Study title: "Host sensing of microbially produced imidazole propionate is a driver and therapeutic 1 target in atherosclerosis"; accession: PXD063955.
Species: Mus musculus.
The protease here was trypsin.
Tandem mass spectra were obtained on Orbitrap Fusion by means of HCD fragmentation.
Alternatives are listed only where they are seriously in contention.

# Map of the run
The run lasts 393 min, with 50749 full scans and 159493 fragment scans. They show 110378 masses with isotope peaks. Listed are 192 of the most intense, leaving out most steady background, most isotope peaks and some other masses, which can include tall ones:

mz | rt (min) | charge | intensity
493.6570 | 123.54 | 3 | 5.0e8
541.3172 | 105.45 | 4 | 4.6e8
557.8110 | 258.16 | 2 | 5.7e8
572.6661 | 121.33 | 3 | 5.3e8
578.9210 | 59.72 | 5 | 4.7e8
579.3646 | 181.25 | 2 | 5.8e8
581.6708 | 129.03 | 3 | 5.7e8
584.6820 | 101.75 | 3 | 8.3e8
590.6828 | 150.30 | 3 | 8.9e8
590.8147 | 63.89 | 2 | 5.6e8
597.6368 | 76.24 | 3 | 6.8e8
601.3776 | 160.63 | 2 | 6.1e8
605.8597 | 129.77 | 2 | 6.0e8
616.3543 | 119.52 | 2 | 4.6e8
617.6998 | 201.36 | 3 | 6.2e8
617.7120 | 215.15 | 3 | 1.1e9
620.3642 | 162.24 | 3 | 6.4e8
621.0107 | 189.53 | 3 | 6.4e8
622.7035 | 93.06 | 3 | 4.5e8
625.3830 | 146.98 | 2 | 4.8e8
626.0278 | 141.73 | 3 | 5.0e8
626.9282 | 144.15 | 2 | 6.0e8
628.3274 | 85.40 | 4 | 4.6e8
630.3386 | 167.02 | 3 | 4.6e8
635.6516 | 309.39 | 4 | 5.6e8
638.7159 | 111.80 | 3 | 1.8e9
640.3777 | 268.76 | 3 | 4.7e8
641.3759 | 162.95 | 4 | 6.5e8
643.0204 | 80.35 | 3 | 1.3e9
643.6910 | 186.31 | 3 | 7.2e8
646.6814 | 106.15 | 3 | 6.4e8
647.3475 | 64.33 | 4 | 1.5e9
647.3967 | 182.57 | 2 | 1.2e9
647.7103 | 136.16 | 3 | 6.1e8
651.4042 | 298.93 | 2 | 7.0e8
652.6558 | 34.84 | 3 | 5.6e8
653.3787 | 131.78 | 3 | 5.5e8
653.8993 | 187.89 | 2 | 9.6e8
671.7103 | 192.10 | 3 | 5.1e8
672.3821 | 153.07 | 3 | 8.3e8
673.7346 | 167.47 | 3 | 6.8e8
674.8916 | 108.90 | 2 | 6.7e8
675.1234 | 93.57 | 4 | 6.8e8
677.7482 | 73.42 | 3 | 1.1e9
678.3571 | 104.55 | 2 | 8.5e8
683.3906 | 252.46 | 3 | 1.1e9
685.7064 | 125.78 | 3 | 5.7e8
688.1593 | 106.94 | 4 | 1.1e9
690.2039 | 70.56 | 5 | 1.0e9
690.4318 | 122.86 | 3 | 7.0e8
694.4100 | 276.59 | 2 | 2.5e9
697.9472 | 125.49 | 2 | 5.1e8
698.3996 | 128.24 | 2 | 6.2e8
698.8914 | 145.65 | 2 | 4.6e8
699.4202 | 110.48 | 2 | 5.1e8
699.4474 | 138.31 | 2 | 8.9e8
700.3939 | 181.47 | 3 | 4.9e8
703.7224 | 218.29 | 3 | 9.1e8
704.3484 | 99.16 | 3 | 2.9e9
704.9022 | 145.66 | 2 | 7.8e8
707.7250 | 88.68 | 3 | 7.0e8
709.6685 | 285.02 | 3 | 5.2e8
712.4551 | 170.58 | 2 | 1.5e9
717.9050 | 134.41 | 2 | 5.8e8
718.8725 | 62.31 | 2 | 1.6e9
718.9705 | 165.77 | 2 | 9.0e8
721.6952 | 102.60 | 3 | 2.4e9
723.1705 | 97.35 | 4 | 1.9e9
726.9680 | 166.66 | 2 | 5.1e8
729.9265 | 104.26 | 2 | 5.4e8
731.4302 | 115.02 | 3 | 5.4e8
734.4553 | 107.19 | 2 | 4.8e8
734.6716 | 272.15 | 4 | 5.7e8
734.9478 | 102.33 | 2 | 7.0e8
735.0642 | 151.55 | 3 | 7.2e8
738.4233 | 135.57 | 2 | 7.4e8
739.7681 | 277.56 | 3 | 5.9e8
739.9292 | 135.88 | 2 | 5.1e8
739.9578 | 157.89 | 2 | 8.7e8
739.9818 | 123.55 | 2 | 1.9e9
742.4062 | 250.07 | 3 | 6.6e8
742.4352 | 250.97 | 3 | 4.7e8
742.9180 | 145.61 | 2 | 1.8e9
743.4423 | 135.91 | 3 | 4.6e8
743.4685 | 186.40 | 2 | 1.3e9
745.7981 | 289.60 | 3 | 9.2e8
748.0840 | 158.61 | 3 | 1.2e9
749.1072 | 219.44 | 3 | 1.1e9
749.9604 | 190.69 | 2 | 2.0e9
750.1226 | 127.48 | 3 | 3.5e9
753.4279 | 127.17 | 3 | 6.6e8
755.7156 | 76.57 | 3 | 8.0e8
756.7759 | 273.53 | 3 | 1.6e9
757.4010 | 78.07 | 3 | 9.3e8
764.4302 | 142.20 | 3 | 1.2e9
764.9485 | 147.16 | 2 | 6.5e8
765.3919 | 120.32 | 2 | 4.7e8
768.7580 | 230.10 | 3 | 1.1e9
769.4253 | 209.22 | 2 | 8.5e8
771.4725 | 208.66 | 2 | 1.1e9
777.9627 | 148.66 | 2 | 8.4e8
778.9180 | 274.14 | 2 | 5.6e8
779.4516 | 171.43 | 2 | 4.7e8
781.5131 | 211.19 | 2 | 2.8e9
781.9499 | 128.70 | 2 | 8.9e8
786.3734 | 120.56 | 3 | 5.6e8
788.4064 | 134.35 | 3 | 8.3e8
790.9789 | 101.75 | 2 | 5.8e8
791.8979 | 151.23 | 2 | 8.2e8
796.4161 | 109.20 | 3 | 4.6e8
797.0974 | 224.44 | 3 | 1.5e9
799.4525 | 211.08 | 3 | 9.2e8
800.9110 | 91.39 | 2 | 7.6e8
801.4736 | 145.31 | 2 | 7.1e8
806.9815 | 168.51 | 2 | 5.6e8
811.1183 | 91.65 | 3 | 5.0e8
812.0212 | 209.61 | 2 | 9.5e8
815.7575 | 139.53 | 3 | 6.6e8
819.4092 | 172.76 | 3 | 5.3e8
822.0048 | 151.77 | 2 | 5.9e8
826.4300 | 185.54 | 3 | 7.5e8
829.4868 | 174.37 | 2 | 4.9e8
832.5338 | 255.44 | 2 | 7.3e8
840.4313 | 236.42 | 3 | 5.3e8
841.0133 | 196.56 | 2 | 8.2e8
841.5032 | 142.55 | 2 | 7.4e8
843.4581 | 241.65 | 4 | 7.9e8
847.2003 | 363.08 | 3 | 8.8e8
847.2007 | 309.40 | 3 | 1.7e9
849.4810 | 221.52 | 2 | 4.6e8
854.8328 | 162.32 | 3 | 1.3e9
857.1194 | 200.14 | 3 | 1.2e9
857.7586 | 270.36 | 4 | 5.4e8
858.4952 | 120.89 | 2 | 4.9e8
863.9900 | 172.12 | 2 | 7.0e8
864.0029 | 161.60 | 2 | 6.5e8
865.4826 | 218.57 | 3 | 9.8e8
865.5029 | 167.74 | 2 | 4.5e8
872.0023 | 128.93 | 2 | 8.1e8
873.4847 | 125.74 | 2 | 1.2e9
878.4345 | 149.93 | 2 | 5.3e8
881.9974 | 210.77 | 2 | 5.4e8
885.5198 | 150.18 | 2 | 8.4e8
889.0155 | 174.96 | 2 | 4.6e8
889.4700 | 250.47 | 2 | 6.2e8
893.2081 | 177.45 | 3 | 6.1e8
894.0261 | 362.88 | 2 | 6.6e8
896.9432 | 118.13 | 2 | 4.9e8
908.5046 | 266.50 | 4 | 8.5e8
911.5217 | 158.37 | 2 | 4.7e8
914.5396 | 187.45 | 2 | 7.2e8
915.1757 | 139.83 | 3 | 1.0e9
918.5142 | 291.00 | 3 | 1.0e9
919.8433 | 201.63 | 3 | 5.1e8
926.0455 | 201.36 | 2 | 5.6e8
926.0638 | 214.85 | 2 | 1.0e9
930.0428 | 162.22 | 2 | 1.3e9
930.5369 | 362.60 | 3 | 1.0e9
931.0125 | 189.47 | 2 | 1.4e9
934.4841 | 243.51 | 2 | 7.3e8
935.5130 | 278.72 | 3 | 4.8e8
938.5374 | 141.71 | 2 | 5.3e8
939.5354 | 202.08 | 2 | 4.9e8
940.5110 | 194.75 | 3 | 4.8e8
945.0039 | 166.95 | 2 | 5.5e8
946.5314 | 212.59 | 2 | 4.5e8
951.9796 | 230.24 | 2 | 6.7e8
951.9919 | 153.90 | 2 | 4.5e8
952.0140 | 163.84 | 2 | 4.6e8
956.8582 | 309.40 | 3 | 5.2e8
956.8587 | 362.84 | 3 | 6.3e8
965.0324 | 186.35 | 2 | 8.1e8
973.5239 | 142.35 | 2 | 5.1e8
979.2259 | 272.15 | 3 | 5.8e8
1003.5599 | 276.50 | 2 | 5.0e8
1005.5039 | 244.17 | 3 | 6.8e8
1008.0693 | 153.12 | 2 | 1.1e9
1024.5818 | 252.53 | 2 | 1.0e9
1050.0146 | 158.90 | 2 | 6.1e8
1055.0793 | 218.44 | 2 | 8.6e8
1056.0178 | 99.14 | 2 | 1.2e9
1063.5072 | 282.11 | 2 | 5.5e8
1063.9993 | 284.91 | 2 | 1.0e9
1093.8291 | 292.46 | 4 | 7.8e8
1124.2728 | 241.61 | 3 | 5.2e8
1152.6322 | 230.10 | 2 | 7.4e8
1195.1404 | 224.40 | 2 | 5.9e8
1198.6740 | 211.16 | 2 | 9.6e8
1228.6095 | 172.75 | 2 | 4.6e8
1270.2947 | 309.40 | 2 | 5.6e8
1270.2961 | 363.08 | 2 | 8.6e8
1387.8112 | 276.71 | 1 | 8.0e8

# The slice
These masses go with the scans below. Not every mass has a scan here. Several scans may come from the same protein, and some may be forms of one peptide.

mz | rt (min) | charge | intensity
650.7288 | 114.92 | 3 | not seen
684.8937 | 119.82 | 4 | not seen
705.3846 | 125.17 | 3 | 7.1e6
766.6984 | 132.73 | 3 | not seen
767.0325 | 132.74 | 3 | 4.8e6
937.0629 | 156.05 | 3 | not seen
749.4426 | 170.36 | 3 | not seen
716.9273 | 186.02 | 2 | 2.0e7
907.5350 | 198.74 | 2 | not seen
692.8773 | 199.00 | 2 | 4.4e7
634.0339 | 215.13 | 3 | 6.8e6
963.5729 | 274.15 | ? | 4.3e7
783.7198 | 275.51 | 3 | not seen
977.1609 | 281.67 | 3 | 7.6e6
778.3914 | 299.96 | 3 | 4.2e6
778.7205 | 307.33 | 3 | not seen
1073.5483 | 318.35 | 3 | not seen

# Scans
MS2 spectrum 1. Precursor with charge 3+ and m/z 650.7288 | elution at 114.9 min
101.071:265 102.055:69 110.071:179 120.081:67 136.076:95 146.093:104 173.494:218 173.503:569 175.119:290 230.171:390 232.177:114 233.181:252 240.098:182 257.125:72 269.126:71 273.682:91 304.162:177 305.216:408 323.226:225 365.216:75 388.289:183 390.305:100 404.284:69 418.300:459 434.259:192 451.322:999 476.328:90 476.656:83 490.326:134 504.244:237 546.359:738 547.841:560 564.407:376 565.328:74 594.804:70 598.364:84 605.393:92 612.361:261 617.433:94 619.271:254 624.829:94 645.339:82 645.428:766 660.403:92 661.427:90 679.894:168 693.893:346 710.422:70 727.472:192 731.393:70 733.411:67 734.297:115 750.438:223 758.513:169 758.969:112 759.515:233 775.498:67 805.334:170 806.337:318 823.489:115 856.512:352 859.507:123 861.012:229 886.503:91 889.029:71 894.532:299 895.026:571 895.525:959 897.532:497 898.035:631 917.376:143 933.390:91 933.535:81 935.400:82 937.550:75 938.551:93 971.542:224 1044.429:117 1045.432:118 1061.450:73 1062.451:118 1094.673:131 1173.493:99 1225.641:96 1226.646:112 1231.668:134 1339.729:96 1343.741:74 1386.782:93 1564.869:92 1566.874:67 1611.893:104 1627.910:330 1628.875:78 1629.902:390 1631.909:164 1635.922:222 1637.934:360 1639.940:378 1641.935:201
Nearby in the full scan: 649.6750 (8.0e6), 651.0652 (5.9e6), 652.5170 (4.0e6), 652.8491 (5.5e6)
Assignment: (+304.21)-EK(+304.21)LDEYIK(+304.21) (99%)
From: N-acetylgalactosaminyltransferase 7 (Galnt7, Q80VA0)
Assigned peaks: 102.06 (immonium E) | 136.08 (immonium Y) | 305.22 (cleaved tag) | 434.26 (b1) | 451.32 (y1) | 490.33 (b3++) | 547.84 (b4++) | 564.41 (y2) | 612.36 (b5++) | 661.43 (int K(+304.21)LD) | 693.89 (b6++) | 727.47 (y3) | 750.44 (b7++) | 758.97 (y7++) | 856.51 (y4) | 971.54 (y5) | 1094.67 (b4) | 1386.78 (b6)
Likely co-fragmented peptide: (+304.21)-IQVLQQQADDAEER, 3+, precursor 649.68. Ions: 175.12 (y1) | 304.16 (y2) | 504.24 (y4) | 546.36 (b2) | 619.27 (y5) | 645.43 (b3) | 734.30 (y6) | 758.51 (b4) | 805.33 (y7) | 933.39 (y8) | 1061.45 (y9)

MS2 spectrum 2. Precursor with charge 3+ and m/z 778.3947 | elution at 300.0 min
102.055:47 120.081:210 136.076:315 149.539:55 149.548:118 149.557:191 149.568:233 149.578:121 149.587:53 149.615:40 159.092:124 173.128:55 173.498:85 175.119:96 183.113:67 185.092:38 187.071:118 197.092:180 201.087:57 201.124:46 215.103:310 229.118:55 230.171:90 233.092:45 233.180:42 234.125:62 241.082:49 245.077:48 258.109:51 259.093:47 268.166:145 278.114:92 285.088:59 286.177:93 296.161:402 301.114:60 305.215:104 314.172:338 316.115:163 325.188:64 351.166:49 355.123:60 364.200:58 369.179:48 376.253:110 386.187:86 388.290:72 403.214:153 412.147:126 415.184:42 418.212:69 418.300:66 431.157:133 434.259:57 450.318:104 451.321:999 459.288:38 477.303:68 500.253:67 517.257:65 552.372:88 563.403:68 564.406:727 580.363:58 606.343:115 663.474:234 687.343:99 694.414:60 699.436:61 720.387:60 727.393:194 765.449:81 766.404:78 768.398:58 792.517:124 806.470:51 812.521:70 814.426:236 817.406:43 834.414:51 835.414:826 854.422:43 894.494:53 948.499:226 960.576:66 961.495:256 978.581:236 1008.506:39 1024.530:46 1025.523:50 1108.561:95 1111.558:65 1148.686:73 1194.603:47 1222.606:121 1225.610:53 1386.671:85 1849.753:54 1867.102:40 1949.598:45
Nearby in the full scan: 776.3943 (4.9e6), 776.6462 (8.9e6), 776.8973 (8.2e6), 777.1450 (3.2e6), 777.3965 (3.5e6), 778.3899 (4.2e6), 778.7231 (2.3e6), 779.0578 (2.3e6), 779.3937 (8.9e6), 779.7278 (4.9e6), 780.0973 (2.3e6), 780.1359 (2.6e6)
Assignment: (+304.21)-ATENDIYNFFSPLNPMR (90%)
From: Heterogeneous nuclear ribonucleoprotein H2 (Hnrnph2, P70333)
Assigned peaks: 102.06 (immonium E) | 120.08 (immonium F) | 136.08 (immonium Y) | 175.12 (y1) | 305.22 (cleaved tag) | 325.19 (int PLN) | 364.20 (y6++) | 376.25 (b1) | 386.19 (y3-NH3) | 403.21 (y3) | 459.29 (b2-H2O) | 477.30 (b2) | 517.26 (y4) | 606.34 (b3) | 720.39 (b4) | 727.39 (y6) | 814.43 (y7) | 817.41 (b5-H2O) | 835.41 (b5) | 948.50 (b6) | 961.50 (y8) | 1108.56 (y9) | 1111.56 (b7) | 1222.61 (y10) | 1225.61 (b8)

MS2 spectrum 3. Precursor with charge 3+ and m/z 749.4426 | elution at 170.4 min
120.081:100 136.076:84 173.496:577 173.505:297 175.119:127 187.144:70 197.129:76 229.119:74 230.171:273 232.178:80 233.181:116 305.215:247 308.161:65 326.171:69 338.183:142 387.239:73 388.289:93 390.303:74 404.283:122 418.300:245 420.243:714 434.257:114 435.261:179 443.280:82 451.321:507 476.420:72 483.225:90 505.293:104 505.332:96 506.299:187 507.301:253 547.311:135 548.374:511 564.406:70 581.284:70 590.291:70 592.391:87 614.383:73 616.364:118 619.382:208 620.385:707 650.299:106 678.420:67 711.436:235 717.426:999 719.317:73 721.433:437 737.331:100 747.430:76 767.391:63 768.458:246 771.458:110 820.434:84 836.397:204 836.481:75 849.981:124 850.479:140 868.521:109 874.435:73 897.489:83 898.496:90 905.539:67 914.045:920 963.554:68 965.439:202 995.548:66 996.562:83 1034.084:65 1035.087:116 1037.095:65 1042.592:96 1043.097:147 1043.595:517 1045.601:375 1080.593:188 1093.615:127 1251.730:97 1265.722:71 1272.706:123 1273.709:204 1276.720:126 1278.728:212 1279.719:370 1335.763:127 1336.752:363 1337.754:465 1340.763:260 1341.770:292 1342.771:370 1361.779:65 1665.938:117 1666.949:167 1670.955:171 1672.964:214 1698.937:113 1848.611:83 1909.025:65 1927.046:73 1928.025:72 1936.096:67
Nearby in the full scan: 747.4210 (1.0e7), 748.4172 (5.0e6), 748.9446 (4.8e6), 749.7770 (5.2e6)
Assignment: (+304.21)-DPVLRPGVLGNFEPK(+304.21) (90%)
From: N-acetylgalactosaminyltransferase 7 (Galnt7, Q80VA0)
Assigned peaks: 120.08 (immonium F) | 305.22 (cleaved tag) | 420.24 (b1) | 443.28 (b5++) | 451.32 (y1) | 548.37 (y2) | 616.36 (b3) | 620.39 (int PVLRPG) | 711.44 (b4-H2O) | 849.98 (b13++) | 850.48 (b13++ 13C) | 868.52 (b5-NH3) | 905.54 (y14-NH3++) | 914.05 (y14++) | 995.55 (y6) | 1361.78 (y10)

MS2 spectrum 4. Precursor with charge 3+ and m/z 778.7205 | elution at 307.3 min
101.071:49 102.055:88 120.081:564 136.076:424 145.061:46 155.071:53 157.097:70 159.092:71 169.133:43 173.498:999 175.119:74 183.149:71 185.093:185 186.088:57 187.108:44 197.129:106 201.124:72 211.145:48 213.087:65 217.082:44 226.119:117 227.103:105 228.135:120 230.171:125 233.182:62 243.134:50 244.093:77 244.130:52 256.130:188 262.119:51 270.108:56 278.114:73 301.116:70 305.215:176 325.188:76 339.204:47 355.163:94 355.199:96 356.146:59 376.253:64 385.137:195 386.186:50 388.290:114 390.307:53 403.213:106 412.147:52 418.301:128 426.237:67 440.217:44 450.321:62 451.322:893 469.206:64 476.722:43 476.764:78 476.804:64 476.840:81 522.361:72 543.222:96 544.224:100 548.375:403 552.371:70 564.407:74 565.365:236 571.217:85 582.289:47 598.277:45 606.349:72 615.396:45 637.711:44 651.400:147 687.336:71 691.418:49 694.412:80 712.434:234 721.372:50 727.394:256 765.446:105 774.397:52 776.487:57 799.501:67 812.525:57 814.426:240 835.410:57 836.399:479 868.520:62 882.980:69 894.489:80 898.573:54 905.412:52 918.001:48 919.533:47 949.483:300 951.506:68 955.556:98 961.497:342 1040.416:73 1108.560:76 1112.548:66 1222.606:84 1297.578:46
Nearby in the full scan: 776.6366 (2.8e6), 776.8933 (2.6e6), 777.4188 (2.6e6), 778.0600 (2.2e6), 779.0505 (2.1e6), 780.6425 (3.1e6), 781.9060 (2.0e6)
Against scan 2, the neutral mass is about 0.98 Da heavier. Shared peaks include scan 2's b3, y1, y3, y6, y7, y8, y9 and y10. Moved by the same mass: that scan's b4 to 721.37, b5 to 836.40, b6 to 949.48, b7 to 1112.55.
Assignment: (+304.21)-ATEN(+0.98)DIYNFFSPLNPMR (98%)
From: Heterogeneous nuclear ribonucleoprotein H2 (Hnrnph2, P70333)
Assigned peaks: 102.06 (immonium E) | 120.08 (immonium F) | 136.08 (immonium Y) | 175.12 (y1) | 305.22 (cleaved tag) | 325.19 (int PLN) | 376.25 (b1) | 386.19 (y3-NH3) | 403.21 (y3) | 606.35 (b3) | 721.37 (b4) | 727.39 (y6) | 814.43 (y7) | 836.40 (b5) | 949.48 (b6) | 961.50 (y8) | 1108.56 (y9) | 1112.55 (b7) | 1222.61 (y10)

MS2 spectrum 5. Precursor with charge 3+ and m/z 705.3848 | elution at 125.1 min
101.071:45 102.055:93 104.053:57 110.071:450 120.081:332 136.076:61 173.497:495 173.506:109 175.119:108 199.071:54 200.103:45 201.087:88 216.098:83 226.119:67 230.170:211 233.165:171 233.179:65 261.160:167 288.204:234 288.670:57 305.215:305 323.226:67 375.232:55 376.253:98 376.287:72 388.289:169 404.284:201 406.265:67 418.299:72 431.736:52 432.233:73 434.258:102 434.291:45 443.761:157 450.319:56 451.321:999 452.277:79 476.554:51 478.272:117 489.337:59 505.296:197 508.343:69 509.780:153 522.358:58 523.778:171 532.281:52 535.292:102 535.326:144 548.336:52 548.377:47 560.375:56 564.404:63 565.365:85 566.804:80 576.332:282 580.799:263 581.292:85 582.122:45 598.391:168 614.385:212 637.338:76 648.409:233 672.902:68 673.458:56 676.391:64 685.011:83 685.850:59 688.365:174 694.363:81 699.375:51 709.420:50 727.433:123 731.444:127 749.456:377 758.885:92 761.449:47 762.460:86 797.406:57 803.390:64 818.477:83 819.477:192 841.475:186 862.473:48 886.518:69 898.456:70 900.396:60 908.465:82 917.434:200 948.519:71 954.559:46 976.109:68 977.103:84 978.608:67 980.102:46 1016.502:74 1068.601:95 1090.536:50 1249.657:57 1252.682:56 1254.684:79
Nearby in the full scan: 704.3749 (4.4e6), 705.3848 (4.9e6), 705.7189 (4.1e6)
Assignment: (+304.21)-VMITHC(+57.02)NLNEFK(+304.21) (99%)
From: N-acetylgalactosaminyltransferase 7 (Galnt7, Q80VA0)
Assigned peaks: 102.06 (immonium E) | 104.05 (immonium M) | 110.07 (immonium H) | 120.08 (immonium F) | 305.22 (cleaved tag) | 376.29 (a1) | 404.28 (b1) | 434.29 (y1-NH3) | 443.76 (b5++) | 451.32 (y1) | 523.78 (b6++) | 535.33 (b2) | 580.80 (b7++) | 598.39 (y2) | 637.34 (b8++) | 648.41 (b3) | 685.85 (b9-NH3++) | 694.36 (b9++) | 709.42 (y3-H2O) | 727.43 (y3) | 731.44 (b4-H2O) | 749.46 (b4) | 758.89 (b10++) | 841.48 (y4) | 886.52 (b5) | 954.56 (y5) | 1068.60 (y6)

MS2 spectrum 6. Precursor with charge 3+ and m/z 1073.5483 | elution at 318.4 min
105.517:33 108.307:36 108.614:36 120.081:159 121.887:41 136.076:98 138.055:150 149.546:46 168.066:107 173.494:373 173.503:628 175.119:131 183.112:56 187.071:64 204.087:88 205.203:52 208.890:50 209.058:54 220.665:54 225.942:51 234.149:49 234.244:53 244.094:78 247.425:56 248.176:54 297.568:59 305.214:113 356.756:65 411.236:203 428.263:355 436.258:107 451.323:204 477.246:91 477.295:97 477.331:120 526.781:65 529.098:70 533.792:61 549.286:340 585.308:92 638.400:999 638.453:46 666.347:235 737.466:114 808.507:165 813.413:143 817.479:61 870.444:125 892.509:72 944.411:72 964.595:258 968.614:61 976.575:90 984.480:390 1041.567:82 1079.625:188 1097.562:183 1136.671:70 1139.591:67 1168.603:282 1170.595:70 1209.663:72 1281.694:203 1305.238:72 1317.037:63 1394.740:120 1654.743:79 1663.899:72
Assignment: (+304.21)-MTEFGNLALIDQDAGEEN(+0.98)GVAVPLPGVR as its M+1 isotope (90%)
From: Periodic tryptophan protein 2 homolog (Pwp2, Q8BU03)
Assigned peaks: 120.08 (immonium F) | 175.12 (y1) | 187.07 (int DA) | 244.09 (int DQ) | 305.21 (cleaved tag) | 411.24 (y4-NH3) | 428.26 (y4) | 436.26 (b1) | 638.40 (y6) | 666.35 (b3) | 737.47 (y7) | 808.51 (y8) | 813.41 (b4) | 870.44 (b5) | 964.60 (y10) | 984.48 (b6) | 1079.63 (y11) | 1097.56 (b7) | 1168.60 (b8) | 1281.69 (b9)

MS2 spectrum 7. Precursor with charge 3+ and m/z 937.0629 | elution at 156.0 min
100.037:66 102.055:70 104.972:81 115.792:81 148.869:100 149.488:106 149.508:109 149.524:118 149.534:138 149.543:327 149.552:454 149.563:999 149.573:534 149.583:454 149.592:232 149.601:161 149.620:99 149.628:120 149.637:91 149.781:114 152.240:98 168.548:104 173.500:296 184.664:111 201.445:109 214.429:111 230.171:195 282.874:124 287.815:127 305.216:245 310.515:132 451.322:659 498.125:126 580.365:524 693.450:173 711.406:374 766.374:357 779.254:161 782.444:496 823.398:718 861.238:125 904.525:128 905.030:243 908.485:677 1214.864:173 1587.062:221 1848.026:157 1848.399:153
Assignment: no confident match

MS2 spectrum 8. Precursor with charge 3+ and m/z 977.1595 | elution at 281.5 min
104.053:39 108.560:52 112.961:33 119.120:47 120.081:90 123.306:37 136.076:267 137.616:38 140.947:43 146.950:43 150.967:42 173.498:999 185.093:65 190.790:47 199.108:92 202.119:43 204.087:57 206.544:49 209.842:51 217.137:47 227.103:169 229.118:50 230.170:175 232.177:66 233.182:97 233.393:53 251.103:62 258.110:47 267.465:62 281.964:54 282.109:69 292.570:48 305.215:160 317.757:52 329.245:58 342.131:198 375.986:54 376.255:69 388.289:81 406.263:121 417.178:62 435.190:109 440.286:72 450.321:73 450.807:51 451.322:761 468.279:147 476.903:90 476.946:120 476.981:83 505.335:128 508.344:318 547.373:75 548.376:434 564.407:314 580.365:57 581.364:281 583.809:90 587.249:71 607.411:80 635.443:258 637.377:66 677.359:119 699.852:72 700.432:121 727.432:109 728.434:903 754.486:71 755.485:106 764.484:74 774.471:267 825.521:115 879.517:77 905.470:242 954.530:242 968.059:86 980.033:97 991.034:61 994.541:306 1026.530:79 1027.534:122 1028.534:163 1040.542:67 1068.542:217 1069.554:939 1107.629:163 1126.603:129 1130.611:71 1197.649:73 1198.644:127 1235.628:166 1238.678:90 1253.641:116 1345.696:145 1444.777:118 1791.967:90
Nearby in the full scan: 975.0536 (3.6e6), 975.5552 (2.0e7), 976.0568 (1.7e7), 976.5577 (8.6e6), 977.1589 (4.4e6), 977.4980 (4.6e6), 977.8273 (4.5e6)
Assignment: (+304.21)-YLFPEDPSYSSTMIDDEALK(+304.21) (99%)
From: 5'-AMP-activated protein kinase catalytic subunit alpha-1 (Prkaa1, Q5EG47)
Assigned peaks: 104.05 (immonium M) | 120.08 (immonium F) | 136.08 (immonium Y) | 185.09 (int PS) | 199.11 (int PE-CO) | 227.10 (int PE) | 229.12 (int ID) | 251.10 (int SY) | 305.22 (cleaved tag) | 342.13 (int PED) | 435.19 (int PSYS) | 440.29 (a1) | 451.32 (y1) | 468.28 (b1) | 564.41 (y2) | 581.36 (b2) | 635.44 (y3) | 700.43 (a3) | 728.43 (b3) | 764.48 (y4) | 879.52 (y5) | 954.53 (b5) | 994.54 (y6) | 1069.55 (b6) | 1107.63 (y7) | 1235.63 (b8-H2O) | 1238.68 (y8) | 1253.64 (b8)

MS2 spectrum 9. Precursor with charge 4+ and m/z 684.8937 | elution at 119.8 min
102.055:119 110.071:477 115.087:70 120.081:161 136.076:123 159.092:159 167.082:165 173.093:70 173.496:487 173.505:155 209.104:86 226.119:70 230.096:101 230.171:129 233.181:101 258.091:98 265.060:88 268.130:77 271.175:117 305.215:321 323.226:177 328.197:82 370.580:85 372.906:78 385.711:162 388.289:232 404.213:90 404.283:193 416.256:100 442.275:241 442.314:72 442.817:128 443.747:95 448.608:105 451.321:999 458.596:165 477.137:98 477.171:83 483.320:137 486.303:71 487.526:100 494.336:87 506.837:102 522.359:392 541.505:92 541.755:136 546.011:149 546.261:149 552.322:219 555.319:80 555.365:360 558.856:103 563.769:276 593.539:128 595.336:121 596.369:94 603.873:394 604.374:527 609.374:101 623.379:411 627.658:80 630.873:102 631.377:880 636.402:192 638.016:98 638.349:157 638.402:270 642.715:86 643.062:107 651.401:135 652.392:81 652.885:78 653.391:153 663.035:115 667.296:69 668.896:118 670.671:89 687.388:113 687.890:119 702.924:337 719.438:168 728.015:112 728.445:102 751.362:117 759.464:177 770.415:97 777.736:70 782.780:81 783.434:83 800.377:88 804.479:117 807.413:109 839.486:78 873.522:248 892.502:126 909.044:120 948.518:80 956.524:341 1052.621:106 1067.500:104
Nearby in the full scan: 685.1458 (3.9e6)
Assignment: (+304.21)-DLK(+304.21)PENVLLDAHM(+15.99)NAK(+304.21) (99%)
From: 5'-AMP-activated protein kinase catalytic subunit alpha-1 (Prkaa1, Q5EG47)
Assigned peaks: 102.06 (immonium E) | 110.07 (immonium H) | 305.22 (cleaved tag) | 451.32 (y1) | 483.32 (b3++) | 522.36 (y2) | 596.37 (b5++) | 636.40 (y3) | 653.39 (b6++) | 668.90 (precursor-CH4SO++++) | 702.92 (b7++) | 719.44 (y4-CH4SO) | 759.46 (b8++) | 783.43 (y4) | 873.52 (b10++) | 909.04 (b11++)

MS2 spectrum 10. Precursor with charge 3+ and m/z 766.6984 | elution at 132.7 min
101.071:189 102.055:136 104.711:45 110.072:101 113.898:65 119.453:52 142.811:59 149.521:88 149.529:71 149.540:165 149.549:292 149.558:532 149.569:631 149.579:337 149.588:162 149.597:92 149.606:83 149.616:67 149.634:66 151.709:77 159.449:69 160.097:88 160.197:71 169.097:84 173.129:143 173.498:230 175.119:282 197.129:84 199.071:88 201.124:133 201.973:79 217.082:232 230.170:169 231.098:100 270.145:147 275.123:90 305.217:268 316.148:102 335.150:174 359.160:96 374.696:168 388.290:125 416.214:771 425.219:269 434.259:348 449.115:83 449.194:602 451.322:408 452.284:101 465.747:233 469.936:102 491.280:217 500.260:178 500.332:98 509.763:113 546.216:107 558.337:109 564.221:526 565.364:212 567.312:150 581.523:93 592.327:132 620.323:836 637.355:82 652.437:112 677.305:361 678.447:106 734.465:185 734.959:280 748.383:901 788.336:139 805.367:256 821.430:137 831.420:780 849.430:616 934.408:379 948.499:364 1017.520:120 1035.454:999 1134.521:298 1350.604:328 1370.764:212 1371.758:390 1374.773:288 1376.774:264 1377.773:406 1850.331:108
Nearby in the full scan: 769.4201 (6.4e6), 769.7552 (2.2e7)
Assignment: (+304.21)-EGEQTVSEVTEQLDNC(+57.02)R (99%)
From: Putative RNA polymerase II subunit B1 CTD phosphatase Rpap2 (Rpap2, Q8VC34)
Assigned peaks: 101.07 (immonium Q) | 102.06 (immonium E) | 173.13 (int TV-CO) | 175.12 (y1) | 199.07 (int SE-H2O) | 201.12 (int TV) | 217.08 (int SE) | 231.10 (int TE) | 305.22 (cleaved tag) | 335.15 (y2) | 359.16 (int EQT) | 416.21 (int QTVS) | 434.26 (b1) | 449.19 (y3) | 491.28 (b2) | 546.22 (y4-H2O) | 564.22 (y4) | 592.33 (a3) | 620.32 (b3) | 677.31 (y5) | 748.38 (b4) | 788.34 (y6-NH3) | 805.37 (y6) | 821.43 (a5) | 831.42 (b5-H2O) | 849.43 (b5) | 934.41 (y7) | 948.50 (b6) | 1017.52 (b7-H2O) | 1035.45 (y8) | 1134.52 (y9) | 1350.60 (y11)

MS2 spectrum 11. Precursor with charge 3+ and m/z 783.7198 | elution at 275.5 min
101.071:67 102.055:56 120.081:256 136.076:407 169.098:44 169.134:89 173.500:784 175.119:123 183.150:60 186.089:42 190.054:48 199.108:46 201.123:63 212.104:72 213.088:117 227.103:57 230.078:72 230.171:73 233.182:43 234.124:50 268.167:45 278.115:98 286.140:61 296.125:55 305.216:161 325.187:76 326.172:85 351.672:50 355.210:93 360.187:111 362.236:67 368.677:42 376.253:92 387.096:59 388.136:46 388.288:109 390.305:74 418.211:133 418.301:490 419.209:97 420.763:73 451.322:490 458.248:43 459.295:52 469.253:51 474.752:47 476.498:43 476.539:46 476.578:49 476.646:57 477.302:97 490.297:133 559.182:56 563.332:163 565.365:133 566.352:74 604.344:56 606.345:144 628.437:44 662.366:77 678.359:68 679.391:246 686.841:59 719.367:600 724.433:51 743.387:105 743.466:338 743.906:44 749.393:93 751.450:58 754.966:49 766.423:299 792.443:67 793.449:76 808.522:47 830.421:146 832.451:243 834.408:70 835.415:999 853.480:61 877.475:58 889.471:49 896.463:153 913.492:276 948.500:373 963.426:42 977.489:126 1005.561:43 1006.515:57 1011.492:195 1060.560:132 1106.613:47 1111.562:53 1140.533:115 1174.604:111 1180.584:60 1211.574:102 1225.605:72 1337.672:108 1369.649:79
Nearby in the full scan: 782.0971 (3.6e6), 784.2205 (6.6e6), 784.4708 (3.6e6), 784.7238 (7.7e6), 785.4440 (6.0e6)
Relative to scan 2, the neutral mass is about 15.98 Da heavier. Recurring here: that scan's b1, b2, b3, b5, b6, b7, b8 and y1. Moved by the same mass: that scan's y7 to 830.42, y8 to 977.49.
Assignment: (+304.21)-ATENDIYNFFSPLNPM(+15.99)R (99%)
From: Heterogeneous nuclear ribonucleoprotein H2 (Hnrnph2, P70333)
Assigned peaks: 102.06 (immonium E) | 120.08 (immonium F) | 136.08 (immonium Y) | 175.12 (y1) | 305.22 (cleaved tag) | 325.19 (int PLN) | 355.21 (y3-CH4SO) | 376.25 (b1) | 419.21 (y3) | 459.30 (b2-H2O) | 469.25 (y4-CH4SO) | 477.30 (b2) | 606.35 (b3) | 679.39 (y6-CH4SO) | 743.39 (y6) | 766.42 (y7-CH4SO) | 830.42 (y7) | 835.42 (b5) | 913.49 (y8-CH4SO) | 948.50 (b6) | 977.49 (y8) | 1060.56 (y9-CH4SO) | 1111.56 (b7) | 1174.60 (y10-CH4SO) | 1225.61 (b8) | 1337.67 (y11-CH4SO)

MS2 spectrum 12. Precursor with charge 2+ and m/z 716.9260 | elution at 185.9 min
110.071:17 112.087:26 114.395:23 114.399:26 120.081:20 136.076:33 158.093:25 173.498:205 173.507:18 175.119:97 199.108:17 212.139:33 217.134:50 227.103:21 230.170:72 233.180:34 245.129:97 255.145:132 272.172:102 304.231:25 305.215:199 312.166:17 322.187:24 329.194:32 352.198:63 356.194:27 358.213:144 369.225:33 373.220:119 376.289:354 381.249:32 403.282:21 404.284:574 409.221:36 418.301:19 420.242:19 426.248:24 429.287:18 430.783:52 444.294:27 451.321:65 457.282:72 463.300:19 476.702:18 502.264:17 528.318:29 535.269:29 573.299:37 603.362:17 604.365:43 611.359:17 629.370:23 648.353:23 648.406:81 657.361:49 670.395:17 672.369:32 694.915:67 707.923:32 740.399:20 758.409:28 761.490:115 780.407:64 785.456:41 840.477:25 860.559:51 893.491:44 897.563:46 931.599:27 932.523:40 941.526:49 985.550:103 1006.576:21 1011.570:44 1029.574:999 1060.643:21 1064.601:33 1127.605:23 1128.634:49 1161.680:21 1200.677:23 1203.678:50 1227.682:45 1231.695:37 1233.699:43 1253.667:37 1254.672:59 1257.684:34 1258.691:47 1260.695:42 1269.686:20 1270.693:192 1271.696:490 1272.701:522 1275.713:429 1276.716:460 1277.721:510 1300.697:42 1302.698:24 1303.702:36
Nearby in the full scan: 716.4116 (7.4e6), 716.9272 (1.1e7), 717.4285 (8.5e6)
Assignment: (+304.21)-VPFLVAETPR (99%)
From: 5'-AMP-activated protein kinase catalytic subunit alpha-1 (Prkaa1, Q5EG47)
Assigned peaks: 112.09 (immonium R-NH3) | 120.08 (immonium F) | 158.09 (y1-NH3) | 175.12 (y1) | 255.15 (y2-NH3) | 272.17 (y2) | 305.22 (cleaved tag) | 356.19 (y3-NH3) | 358.21 (int PFL) | 373.22 (y3) | 376.29 (a1) | 404.28 (b1) | 457.28 (int PFLV) | 502.26 (y4) | 528.32 (int PFLVA) | 573.30 (y5) | 648.41 (b3) | 657.36 (int PFLVAE) | 672.37 (y6) | 707.92 (precursor-H2O++) | 761.49 (b4) | 785.46 (y7) | 860.56 (b5) | 931.60 (b6) | 932.52 (y8) | 1011.57 (y9-H2O) | 1029.57 (y9) | 1060.64 (b7) | 1161.68 (b8)

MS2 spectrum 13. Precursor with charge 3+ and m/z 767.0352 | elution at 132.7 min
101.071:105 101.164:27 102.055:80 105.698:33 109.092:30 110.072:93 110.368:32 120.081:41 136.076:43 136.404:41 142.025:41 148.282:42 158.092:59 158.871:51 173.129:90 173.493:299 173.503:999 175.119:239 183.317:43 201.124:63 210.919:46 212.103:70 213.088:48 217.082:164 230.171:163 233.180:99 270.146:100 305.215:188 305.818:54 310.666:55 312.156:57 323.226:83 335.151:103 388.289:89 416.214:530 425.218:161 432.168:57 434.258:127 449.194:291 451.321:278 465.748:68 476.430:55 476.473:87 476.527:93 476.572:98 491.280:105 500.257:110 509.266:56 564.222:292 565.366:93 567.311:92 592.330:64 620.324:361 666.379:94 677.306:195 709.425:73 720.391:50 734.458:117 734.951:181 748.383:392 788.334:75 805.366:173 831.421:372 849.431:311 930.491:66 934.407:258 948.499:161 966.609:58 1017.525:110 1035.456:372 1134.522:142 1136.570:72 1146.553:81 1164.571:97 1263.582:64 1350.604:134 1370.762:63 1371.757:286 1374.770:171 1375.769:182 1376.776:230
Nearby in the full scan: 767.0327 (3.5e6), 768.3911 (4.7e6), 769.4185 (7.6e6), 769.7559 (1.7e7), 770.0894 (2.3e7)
Assignment: (+304.21)-EGEQTVSEVTEQLDNC(+57.02)R as its M+1 isotope (99%)
From: Putative RNA polymerase II subunit B1 CTD phosphatase Rpap2 (Rpap2, Q8VC34)
Assigned peaks: 101.07 (immonium Q) | 102.06 (immonium E) | 158.09 (y1-NH3) | 173.13 (int TV-CO) | 175.12 (y1) | 201.12 (int TV) | 217.08 (int SE) | 305.22 (cleaved tag) | 335.15 (y2) | 416.21 (int QTVS) | 432.17 (y3-NH3) | 434.26 (b1) | 449.19 (y3) | 491.28 (b2) | 564.22 (y4) | 592.33 (a3) | 620.32 (b3) | 677.31 (y5) | 720.39 (a4) | 748.38 (b4) | 788.33 (y6-NH3) | 805.37 (y6) | 831.42 (b5-H2O) | 849.43 (b5) | 930.49 (b6-H2O) | 934.41 (y7) | 948.50 (b6) | 1017.53 (b7-H2O) | 1035.46 (y8) | 1134.52 (y9) | 1164.57 (b8) | 1350.60 (y11)

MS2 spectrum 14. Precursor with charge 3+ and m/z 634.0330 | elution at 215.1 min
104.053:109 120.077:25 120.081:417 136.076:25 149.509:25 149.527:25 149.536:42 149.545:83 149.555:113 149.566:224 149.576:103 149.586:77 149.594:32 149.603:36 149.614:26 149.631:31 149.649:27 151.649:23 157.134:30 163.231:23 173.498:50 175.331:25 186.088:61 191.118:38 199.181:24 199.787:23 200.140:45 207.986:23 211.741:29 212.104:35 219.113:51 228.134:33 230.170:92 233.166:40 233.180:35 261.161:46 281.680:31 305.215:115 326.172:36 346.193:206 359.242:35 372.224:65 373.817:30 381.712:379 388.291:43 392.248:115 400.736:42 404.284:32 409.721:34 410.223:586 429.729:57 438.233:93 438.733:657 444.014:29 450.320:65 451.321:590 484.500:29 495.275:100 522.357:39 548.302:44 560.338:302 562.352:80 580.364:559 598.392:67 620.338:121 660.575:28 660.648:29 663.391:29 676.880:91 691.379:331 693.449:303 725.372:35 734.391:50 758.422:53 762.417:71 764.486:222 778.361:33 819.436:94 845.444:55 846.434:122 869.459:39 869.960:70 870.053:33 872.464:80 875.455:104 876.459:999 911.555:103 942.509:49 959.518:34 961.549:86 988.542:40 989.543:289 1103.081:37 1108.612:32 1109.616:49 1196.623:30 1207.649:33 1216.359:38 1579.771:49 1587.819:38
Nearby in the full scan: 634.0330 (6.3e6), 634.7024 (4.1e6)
Assignment: (+304.21)-SPAMAGGLFAIEK(+304.21) (99%)
From: N-acetylgalactosaminyltransferase 7 (Galnt7, Q80VA0)
Assigned peaks: 104.05 (immonium M) | 120.08 (immonium F) | 186.09 (int AGG) | 191.12 (int FA-CO) | 219.11 (int FA) | 228.13 (int GGL) | 233.17 (int LF-CO) | 261.16 (int LF) | 281.68 (y2-H2O++) | 305.22 (cleaved tag) | 392.25 (b1) | 451.32 (y1) | 560.34 (b3) | 562.35 (y2-H2O) | 580.36 (y2) | 691.38 (b4) | 693.45 (y3) | 762.42 (b5) | 764.49 (y4) | 819.44 (b6) | 876.46 (b7) | 911.56 (y5) | 961.55 (a8) | 989.54 (b8) | 1207.65 (b10)
Likely co-fragmented peptide: (+304.21)-WEPELPSC(+57.02)FK(+304.21), 3+, precursor 634.34. Ions: 598.39 (y2) | 620.34 (b2) | 758.42 (y3) | 846.43 (b4) | 942.51 (y5) | 959.52 (b5)

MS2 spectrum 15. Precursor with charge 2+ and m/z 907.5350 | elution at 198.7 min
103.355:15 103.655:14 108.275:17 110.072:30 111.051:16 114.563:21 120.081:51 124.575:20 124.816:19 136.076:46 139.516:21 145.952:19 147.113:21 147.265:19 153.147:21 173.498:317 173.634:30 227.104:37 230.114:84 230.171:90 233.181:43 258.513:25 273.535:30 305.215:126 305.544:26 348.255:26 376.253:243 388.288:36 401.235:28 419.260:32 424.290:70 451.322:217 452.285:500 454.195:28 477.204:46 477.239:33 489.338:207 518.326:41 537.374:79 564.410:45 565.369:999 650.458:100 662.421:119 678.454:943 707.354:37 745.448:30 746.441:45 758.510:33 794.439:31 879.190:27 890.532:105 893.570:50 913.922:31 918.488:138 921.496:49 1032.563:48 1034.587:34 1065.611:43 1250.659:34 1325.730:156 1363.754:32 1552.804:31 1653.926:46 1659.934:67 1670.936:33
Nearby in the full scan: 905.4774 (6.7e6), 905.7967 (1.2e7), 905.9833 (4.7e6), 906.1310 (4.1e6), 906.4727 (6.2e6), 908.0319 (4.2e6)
Assignment: (+304.21)-ALPYGDISELK(+304.21) (99%)
From: N-acetylgalactosaminyltransferase 7 (Galnt7, Q80VA0)
Assigned peaks: 136.08 (immonium Y) | 305.22 (cleaved tag) | 348.26 (a1) | 376.25 (b1) | 451.32 (y1) | 489.34 (b2) | 564.41 (y2) | 893.57 (y5) | 921.50 (b6) | 1034.59 (b7) | 1065.61 (y7) | 1250.66 (b9) | 1325.73 (y9) | 1363.75 (b10)

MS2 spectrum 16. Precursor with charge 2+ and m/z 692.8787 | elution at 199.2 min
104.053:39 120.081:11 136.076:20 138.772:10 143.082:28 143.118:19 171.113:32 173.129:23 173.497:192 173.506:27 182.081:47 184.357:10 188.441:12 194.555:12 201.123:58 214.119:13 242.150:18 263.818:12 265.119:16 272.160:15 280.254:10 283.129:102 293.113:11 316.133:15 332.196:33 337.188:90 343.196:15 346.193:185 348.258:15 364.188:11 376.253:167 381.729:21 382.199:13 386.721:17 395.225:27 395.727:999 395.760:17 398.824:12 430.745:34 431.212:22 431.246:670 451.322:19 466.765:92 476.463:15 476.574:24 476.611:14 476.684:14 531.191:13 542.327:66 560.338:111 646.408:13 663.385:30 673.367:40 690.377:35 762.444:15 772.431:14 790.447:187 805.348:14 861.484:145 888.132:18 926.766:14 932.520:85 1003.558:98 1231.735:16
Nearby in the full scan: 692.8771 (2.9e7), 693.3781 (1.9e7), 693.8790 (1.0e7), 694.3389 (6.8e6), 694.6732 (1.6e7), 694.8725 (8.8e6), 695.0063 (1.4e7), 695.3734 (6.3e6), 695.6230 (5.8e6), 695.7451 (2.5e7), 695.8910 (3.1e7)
Assignment: (+304.21)-APSMVAAAVTY (99%)
From: ATP synthase F(0) complex subunit g, mitochondrial (Atp5mg, Q9CPQ8)
Assigned peaks: 104.05 (immonium M) | 136.08 (immonium Y) | 182.08 (y1) | 214.12 (int AAA) | 242.15 (int VAA) | 265.12 (y2-H2O) | 272.16 (int AVT) | 283.13 (y2) | 316.13 (int PSM) | 343.20 (int AAVT) | 348.26 (a1) | 364.19 (y3-H2O) | 376.25 (b1) | 382.20 (y3) | 542.33 (b3-H2O) | 560.34 (b3) | 673.37 (b4-H2O) | 772.43 (b5-H2O) | 790.45 (b5) | 861.48 (b6) | 932.52 (b7) | 1003.56 (b8)

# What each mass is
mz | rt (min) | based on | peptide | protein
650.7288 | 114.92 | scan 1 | (+304.21)-EK(+304.21)LDEYIK(+304.21) | Galnt7
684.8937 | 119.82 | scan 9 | (+304.21)-DLK(+304.21)PENVLLDAHM(+15.99)NAK(+304.21) | Prkaa1
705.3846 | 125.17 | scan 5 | (+304.21)-VMITHC(+57.02)NLNEFK(+304.21) | Galnt7
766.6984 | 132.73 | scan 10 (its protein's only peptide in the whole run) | (+304.21)-EGEQTVSEVTEQLDNC(+57.02)R | Rpap2 (rests on one peptide)
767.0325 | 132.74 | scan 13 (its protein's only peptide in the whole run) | (+304.21)-EGEQTVSEVTEQLDNC(+57.02)R as its M+1 isotope | Rpap2 (rests on one peptide)
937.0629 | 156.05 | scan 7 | no label | -
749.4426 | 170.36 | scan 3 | (+304.21)-DPVLRPGVLGNFEPK(+304.21) | Galnt7
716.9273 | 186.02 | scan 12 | (+304.21)-VPFLVAETPR | Prkaa1
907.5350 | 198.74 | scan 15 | (+304.21)-ALPYGDISELK(+304.21) | Galnt7
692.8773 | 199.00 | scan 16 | (+304.21)-APSMVAAAVTY | Atp5mg
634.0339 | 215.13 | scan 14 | (+304.21)-SPAMAGGLFAIEK(+304.21) | Galnt7
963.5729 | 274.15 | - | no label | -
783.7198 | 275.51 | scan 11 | (+304.21)-ATENDIYNFFSPLNPM(+15.99)R | Hnrnph2
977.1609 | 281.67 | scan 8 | (+304.21)-YLFPEDPSYSSTMIDDEALK(+304.21) | Prkaa1
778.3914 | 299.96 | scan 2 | (+304.21)-ATENDIYNFFSPLNPMR | Hnrnph2
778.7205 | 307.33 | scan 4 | (+304.21)-ATEN(+0.98)DIYNFFSPLNPMR | Hnrnph2
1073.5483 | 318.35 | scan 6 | (+304.21)-MTEFGNLALIDQDAGEEN(+0.98)GVAVPLPGVR as its M+1 isotope | Pwp2

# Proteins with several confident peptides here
- Scans 1, 3, 5, 14 and 15: 5 peptides of N-acetylgalactosaminyltransferase 7 (Galnt7, Q80VA0). These scans cover residues 124-138, 256-263, 384-396, 489-499 and 595-606 of its 657 residues.
- Scans 8, 9 and 12: 3 peptides of 5'-AMP-activated protein kinase catalytic subunit alpha-1 (Prkaa1, Q5EG47). These scans cover residues 150-165, 286-305 and 375-384 of its 559 residues.